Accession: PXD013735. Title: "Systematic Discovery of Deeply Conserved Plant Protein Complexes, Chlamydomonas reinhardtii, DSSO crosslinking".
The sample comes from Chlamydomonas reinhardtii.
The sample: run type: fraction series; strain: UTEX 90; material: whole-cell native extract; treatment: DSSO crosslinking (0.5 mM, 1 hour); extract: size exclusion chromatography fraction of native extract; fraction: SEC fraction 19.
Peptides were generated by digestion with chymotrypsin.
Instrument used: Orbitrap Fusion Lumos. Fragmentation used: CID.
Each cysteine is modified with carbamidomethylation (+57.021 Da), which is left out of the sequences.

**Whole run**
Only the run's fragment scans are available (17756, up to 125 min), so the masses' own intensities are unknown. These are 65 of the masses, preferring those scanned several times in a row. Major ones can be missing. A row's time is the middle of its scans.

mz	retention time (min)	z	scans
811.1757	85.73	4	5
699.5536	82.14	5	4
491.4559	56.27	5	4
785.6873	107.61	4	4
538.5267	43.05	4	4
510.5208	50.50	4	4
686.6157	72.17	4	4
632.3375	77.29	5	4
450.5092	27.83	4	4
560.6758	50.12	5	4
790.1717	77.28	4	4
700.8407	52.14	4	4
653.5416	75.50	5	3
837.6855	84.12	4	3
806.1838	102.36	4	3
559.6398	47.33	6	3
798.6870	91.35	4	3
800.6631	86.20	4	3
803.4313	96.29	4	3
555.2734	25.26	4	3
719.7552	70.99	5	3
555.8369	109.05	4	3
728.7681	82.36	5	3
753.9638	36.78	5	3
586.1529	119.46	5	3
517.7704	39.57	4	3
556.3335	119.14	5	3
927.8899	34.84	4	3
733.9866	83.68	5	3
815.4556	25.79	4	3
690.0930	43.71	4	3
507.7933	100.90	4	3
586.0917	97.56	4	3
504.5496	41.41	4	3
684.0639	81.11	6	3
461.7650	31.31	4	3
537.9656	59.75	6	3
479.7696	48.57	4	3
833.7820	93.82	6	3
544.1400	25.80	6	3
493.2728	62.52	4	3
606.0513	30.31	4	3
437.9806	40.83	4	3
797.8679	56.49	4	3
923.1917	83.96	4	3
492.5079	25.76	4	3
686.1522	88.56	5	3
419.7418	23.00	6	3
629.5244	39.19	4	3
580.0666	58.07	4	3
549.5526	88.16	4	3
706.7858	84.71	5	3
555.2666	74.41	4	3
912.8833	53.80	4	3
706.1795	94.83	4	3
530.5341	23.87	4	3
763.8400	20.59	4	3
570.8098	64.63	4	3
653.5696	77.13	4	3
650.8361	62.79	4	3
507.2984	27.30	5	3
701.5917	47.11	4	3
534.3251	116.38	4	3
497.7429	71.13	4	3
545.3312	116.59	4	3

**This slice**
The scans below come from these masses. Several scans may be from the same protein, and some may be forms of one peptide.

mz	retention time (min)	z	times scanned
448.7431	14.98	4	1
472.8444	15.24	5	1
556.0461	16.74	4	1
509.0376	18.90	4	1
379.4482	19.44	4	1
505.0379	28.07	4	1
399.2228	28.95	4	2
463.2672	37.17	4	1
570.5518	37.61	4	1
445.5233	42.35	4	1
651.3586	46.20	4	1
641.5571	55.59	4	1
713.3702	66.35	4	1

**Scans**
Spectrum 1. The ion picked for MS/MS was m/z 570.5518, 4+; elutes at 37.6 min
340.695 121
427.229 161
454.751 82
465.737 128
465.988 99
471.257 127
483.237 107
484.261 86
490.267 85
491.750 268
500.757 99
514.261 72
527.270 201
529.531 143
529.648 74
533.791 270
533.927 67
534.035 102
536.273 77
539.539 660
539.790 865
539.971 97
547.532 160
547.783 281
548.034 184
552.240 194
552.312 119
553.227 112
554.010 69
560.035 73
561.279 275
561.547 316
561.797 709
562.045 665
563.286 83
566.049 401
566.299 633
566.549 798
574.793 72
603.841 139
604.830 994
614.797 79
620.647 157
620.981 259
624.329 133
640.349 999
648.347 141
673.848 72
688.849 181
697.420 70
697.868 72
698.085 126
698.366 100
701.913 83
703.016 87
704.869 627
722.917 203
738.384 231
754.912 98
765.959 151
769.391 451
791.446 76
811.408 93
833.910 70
Peak assignments: [(648.35, "y6"), (811.41, "y7"), (484.26, "y8++"), (533.79, "y9++"), (604.83, "y11++"), (640.35, "y12++"), (427.23, "y12+++"), (704.87, "y13++"), (769.39, "y14++"), (833.91, "y15++"), (500.76, "b8++"), (536.27, "b9++"), (490.27, "b13+++"), (491.75, "b8-H2O++"), (527.27, "b9-H2O++"), (563.29, "b10-NH3++"), (566.05, "precursor-H2O++++"), (566.30, "precursor-NH3++++"), (566.55, "precursor-NH3++++ iso1")]
Candidate sequences:
1. QRKLSEEEAAAVRYPTARGF (high)
Source protein: ubiquitinyl hydrolase 1 (CHLRE_07g336200v5, A0A2K3DKA3)

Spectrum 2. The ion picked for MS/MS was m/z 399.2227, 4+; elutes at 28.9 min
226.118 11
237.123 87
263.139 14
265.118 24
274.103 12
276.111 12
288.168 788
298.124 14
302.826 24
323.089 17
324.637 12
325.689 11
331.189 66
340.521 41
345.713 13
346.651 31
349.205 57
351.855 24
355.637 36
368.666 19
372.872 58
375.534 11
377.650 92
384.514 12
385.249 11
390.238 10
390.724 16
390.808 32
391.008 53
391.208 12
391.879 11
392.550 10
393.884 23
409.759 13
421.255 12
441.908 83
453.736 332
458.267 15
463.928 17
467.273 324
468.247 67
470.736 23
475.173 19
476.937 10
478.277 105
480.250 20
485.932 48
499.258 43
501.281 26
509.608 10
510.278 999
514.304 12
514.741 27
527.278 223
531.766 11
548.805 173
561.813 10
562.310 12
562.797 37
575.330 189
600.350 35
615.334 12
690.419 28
Peak assignments: [(421.26, "y3"), (478.28, "y4"), (575.33, "y5"), (288.17, "y5++"), (453.74, "b9++"), (302.83, "b9+++"), (510.28, "b10++"), (340.52, "b10+++"), (372.87, "b11+++"), (391.88, "b12+++"), (476.94, "b14+++")]
Candidate sequences:
1. GRRGHAVGDIPGVRF (high)
Source protein: Uncharacterized protein (CHLRE_12g504200v5, A8IJQ4)

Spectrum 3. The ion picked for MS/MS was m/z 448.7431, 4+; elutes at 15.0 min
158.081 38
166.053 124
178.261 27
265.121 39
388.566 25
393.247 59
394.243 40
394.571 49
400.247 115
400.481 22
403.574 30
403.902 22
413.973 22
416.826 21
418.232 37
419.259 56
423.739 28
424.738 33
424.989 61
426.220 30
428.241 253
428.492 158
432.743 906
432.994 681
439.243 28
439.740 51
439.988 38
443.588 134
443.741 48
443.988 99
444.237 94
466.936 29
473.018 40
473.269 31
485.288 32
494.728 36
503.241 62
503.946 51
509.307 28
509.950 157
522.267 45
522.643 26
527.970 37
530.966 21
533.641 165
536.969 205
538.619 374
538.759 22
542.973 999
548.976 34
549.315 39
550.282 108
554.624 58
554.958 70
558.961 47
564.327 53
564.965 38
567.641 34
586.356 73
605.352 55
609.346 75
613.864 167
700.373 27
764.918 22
Peak assignments: nothing assigned
Candidate sequences: no reliable match

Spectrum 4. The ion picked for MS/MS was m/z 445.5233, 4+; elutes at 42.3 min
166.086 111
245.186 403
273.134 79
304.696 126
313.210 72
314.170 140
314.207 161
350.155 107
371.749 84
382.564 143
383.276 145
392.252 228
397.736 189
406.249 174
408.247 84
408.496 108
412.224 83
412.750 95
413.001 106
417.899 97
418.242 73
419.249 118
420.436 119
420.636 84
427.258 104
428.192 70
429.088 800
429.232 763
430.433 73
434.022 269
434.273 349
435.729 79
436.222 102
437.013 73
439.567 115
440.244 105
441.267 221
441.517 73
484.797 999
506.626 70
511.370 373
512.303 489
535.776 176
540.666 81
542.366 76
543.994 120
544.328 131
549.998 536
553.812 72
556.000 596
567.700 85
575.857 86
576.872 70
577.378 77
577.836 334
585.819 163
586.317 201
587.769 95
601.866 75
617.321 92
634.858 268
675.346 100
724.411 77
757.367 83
Peak assignments: [(245.19, "y2"), (371.75, "y6++"), (484.80, "y8++"), (577.84, "y9++"), (634.86, "y10++"), (383.28, "b3"), (511.37, "b4"), (313.21, "b5++"), (406.25, "b6++"), (512.30, "b12+++"), (550.00, "b13+++"), (304.70, "b5-NH3++"), (397.74, "b6-NH3++"), (441.27, "precursor-NH3++++"), (724.41, "internal PERNVK"), (441.52, "precursor-NH3++++ iso1")]
Candidate sequences:
1. RILKNWPERNVKLL (very high)
Source protein: Uncharacterized protein (CHLRE_06g251400v5, A8HYN3)

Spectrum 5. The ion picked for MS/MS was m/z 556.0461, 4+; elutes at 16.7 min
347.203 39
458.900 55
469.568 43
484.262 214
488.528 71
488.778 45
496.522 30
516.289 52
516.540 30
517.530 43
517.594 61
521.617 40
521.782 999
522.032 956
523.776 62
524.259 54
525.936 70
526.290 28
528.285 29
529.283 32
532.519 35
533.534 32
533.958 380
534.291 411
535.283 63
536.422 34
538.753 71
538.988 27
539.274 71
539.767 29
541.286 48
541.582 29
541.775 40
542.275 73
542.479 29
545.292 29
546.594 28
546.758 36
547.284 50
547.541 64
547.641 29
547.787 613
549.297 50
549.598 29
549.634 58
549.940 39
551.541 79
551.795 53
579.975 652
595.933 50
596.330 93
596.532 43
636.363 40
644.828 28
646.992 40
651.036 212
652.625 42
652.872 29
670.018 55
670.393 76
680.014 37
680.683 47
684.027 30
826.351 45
Peak assignments: nothing assigned
Candidate sequences: no peptide assigned

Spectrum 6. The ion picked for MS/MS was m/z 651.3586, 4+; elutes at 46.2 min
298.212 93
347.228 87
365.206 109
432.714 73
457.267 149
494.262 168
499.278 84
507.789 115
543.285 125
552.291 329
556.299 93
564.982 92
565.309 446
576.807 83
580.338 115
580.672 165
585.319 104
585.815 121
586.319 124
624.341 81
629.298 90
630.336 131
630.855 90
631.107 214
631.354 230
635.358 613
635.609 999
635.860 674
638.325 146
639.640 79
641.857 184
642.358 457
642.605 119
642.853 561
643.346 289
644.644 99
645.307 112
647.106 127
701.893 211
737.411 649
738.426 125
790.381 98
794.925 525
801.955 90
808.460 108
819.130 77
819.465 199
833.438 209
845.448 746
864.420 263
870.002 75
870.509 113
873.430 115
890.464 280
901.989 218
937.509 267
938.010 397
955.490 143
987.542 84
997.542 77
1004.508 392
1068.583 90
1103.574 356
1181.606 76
Peak assignments: [(638.33, "y5"), (864.42, "y7"), (432.71, "y7++"), (701.89, "y12++"), (737.41, "y13++"), (794.93, "y14++"), (845.45, "y15++"), (901.99, "y16++"), (937.51, "y17++"), (819.13, "y22+++"), (630.34, "b5"), (365.21, "b6++"), (457.27, "b8++"), (507.79, "b9++"), (565.31, "b10++"), (870.00, "b16++"), (580.34, "b16+++"), (997.54, "b9-NH3"), (499.28, "b9-NH3++"), (556.30, "b10-H2O++"), (635.36, "precursor-CH4SO++++"), (647.11, "precursor-NH3++++"), (580.67, "b16+++ iso1"), (635.61, "precursor-CH4SO++++ iso1"), (635.86, "precursor-CH4SO++++ iso2"), (819.47, "y22+++ iso1"), (870.51, "b16++ iso1"), (938.01, "y17++ iso1")]
Candidate sequences:
1. M(ox)PTRKVALTDAGVRLLPEQRTAY (high)
Source protein: Carbohydrate kinase PfkB domain-containing protein (CHLRE_01g039850v5, A0A2K3E7B6)

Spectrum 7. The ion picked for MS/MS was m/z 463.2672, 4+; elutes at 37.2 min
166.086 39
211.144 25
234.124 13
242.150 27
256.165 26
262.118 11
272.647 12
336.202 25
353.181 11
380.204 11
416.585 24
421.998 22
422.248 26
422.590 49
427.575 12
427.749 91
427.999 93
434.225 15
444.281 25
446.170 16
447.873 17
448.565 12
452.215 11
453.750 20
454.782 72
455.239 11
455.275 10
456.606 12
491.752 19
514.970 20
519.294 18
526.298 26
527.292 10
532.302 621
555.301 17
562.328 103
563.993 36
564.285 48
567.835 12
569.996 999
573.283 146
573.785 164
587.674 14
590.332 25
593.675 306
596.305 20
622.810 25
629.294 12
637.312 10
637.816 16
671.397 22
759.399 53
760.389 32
Peak assignments: [(166.09, "y1"), (671.40, "y5"), (336.20, "y5++"), (532.30, "y14+++"), (570.00, "y15+++"), (427.75, "y15++++"), (593.68, "y16+++"), (256.17, "b3"), (590.33, "b12++"), (562.33, "b16+++"), (211.14, "internal LP"), (428.00, "y15++++ iso1")]
Candidate sequences:
1. AALPRTGGRLADHRIVF (high)
Source protein: Uncharacterized protein (CHLRE_06g251400v5, A8HYN3)

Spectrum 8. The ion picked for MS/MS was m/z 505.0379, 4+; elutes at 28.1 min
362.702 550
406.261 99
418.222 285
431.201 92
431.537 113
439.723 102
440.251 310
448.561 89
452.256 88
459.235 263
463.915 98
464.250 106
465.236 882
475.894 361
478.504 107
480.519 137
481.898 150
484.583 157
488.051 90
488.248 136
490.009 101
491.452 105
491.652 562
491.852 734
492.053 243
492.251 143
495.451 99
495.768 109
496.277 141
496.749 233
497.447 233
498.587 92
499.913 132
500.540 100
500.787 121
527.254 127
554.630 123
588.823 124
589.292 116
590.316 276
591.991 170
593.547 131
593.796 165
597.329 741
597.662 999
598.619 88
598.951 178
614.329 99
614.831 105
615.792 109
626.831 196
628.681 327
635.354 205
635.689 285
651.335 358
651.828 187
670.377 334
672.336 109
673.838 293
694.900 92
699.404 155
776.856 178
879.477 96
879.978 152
Peak assignments: [(440.25, "y12+++"), (554.63, "y15+++"), (597.33, "y16+++"), (699.40, "b6"), (879.48, "b16++"), (500.54, "precursor-H2O++++"), (500.79, "precursor-NH3++++"), (597.66, "y16+++ iso1"), (879.98, "b16++ iso1")]
Candidate sequences:
1. VKKVEDAAKAKTEEVMKL (low)
Source protein: Ribosome-recycling factor, chloroplastic (CHLRE_03g156050v5, A0A2K3DW10), if the peptide is right

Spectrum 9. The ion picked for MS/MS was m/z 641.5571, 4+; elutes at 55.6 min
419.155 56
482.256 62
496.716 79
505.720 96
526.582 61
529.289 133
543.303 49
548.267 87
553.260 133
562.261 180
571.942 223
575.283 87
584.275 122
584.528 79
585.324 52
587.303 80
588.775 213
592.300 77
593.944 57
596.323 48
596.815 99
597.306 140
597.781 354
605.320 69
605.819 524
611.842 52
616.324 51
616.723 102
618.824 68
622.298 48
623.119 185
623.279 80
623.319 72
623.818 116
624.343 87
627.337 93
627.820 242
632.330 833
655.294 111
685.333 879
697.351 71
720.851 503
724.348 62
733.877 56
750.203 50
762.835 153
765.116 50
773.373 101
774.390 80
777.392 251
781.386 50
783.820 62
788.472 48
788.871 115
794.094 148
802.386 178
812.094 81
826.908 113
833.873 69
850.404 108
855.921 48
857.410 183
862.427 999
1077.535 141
Peak assignments: [(529.29, "y4"), (592.30, "y10++"), (627.82, "y11++"), (685.33, "y12++"), (720.85, "y13++"), (777.39, "y14++"), (857.41, "y15++"), (571.94, "y15+++"), (724.35, "y19+++"), (773.37, "y20+++"), (802.39, "y21+++"), (850.40, "b8"), (505.72, "b9++"), (562.26, "b10++"), (597.78, "b11++"), (655.29, "b12++"), (496.72, "b9-H2O++"), (553.26, "b10-H2O++"), (588.78, "b11-H2O++")]
Candidate sequences:
1. TGSFDRSVCLADARTPQGDPARW (high)
Source protein: Uncharacterized protein (CHLRE_01g035000v5, A0A2K3E700)

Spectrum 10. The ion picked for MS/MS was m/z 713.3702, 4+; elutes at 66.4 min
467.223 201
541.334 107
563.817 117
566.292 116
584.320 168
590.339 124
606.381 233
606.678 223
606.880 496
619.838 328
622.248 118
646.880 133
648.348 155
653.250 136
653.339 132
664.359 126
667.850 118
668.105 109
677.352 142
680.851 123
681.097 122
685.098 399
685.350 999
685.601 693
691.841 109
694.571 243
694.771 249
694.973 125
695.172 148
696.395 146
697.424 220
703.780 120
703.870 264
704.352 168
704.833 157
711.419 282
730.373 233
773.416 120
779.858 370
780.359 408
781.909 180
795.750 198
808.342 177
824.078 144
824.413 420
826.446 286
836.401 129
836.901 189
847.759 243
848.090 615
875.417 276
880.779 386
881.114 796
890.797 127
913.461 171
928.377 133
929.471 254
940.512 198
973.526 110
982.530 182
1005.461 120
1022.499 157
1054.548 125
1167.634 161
Peak assignments: [(467.22, "y3"), (808.34, "y6"), (779.86, "y14++"), (836.40, "y15++"), (824.08, "y22+++"), (847.76, "y23+++"), (880.78, "y24+++"), (685.10, "y25++++"), (590.34, "b11++"), (646.88, "b12++"), (928.38, "y7-NH3"), (685.35, "y25++++ iso1"), (685.60, "y25++++ iso2"), (780.36, "y14++ iso1"), (836.90, "y15++ iso1"), (848.09, "y23+++ iso1"), (881.11, "y24+++ iso1")]
Candidate sequences:
1. LPVATTRPETILGDTAVAVHPEDERY (high)
Source protein: valine--tRNA ligase (CHLRE_07g350500v5, A0A2K3DL88)

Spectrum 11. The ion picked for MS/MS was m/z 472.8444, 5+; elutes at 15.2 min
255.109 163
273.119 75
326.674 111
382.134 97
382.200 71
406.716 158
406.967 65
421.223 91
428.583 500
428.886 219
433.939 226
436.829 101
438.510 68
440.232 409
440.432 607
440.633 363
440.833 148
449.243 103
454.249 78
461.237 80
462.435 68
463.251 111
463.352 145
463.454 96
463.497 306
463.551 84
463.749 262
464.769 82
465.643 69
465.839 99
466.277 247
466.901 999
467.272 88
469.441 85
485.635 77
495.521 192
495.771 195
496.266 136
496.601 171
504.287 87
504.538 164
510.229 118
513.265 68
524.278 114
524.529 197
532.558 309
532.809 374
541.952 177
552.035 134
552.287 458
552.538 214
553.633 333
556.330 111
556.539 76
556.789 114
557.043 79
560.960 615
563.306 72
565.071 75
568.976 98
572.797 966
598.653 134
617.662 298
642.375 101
Peak assignments: [(496.27, "y14+++"), (541.95, "y15+++"), (560.96, "y16+++"), (598.65, "y17+++"), (617.66, "y18+++"), (382.13, "b3"), (510.23, "b4"), (469.44, "precursor-NH3^5"), (496.60, "y14+++ iso1")]
Candidate sequences:
1. HEDKGLGHAGAPRRAPPSTSRY (low)
Source protein: ubiquitinyl hydrolase 1 (CHLRE_07g336200v5, A0A2K3DKA3), if the peptide is right

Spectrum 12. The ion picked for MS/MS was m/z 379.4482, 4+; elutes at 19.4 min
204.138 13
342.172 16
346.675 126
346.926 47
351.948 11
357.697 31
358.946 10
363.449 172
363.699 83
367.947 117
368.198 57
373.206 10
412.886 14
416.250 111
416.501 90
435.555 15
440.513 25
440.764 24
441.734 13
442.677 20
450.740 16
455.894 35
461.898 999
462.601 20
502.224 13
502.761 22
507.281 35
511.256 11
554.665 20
Peak assignments: [(450.74, "y8++"), (507.28, "y9++"), (502.22, "b4"), (412.89, "b11+++"), (461.90, "b12+++"), (441.73, "y8-H2O++"), (363.45, "precursor-CH4SO++++"), (363.70, "precursor-CH4SO++++ iso1")]
Candidate sequences:
1. RESEITHGRVAM(ox)L (high)
Source protein: Light-harvesting complex stress-related protein 1, chloroplastic (LHCSR1, P93664) (or a close relative)

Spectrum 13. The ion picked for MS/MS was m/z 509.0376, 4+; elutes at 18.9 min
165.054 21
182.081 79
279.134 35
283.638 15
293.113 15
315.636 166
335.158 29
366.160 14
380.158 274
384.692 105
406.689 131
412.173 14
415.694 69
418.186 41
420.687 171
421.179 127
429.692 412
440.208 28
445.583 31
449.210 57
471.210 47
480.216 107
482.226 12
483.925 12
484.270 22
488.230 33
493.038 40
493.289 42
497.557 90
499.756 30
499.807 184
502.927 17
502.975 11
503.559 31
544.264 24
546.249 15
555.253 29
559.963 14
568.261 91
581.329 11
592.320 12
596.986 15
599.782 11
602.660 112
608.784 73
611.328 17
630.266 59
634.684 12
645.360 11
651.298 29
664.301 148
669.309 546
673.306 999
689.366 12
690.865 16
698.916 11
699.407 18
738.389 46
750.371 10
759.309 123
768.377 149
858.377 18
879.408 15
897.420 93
Peak assignments: [(445.58, "y12+++"), (483.93, "y13+++"), (559.96, "y15+++"), (602.66, "y16+++"), (645.36, "y17+++"), (484.27, "y17++++"), (699.41, "b6"), (634.68, "b17+++"), (493.04, "precursor-CH4SO++++"), (493.29, "precursor-CH4SO++++ iso1")]
Candidate sequences:
1. VKKVEDAAKAKTEEVM(ox)KL (high)
Source protein: Ribosome-recycling factor, chloroplastic (CHLRE_03g156050v5, A0A2K3DW10)

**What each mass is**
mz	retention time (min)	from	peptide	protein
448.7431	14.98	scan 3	unlabelled	-
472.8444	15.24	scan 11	HEDKGLGHAGAPRRAPPSTSRY (uncertain)	ubiquitinyl hydrolase 1 (A0A2K3DKA3), if the peptide is right
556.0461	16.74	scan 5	unlabelled	-
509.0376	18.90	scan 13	VKKVEDAAKAKTEEVM(ox)KL	Ribosome-recycling factor, chloroplastic (A0A2K3DW10)
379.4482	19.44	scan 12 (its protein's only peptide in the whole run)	RESEITHGRVAM(ox)L	LHCSR1 (or a close relative) (rests on one peptide)
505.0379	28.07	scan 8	VKKVEDAAKAKTEEVMKL (uncertain)	Ribosome-recycling factor, chloroplastic (A0A2K3DW10), if the peptide is right
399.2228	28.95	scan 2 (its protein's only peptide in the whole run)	GRRGHAVGDIPGVRF	Uncharacterized protein (A8IJQ4) (rests on one peptide)
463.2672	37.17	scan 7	AALPRTGGRLADHRIVF	Uncharacterized protein (A8HYN3)
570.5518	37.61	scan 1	QRKLSEEEAAAVRYPTARGF	ubiquitinyl hydrolase 1 (A0A2K3DKA3)
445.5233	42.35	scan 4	RILKNWPERNVKLL	Uncharacterized protein (A8HYN3)
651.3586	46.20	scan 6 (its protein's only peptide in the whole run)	M(ox)PTRKVALTDAGVRLLPEQRTAY	Carbohydrate kinase PfkB domain-containing protein (A0A2K3E7B6) (rests on one peptide)
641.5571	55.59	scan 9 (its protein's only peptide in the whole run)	TGSFDRSVCLADARTPQGDPARW	Uncharacterized protein (A0A2K3E700) (rests on one peptide)
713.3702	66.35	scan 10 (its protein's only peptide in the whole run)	LPVATTRPETILGDTAVAVHPEDERY	valine--tRNA ligase (A0A2K3DL88) (rests on one peptide)

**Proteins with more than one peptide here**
- Scans 4 and 7: 2 peptides of Uncharacterized protein (CHLRE_06g251400v5, A8HYN3). These scans cover residues 192-205 and 340-356 of its 617 residues.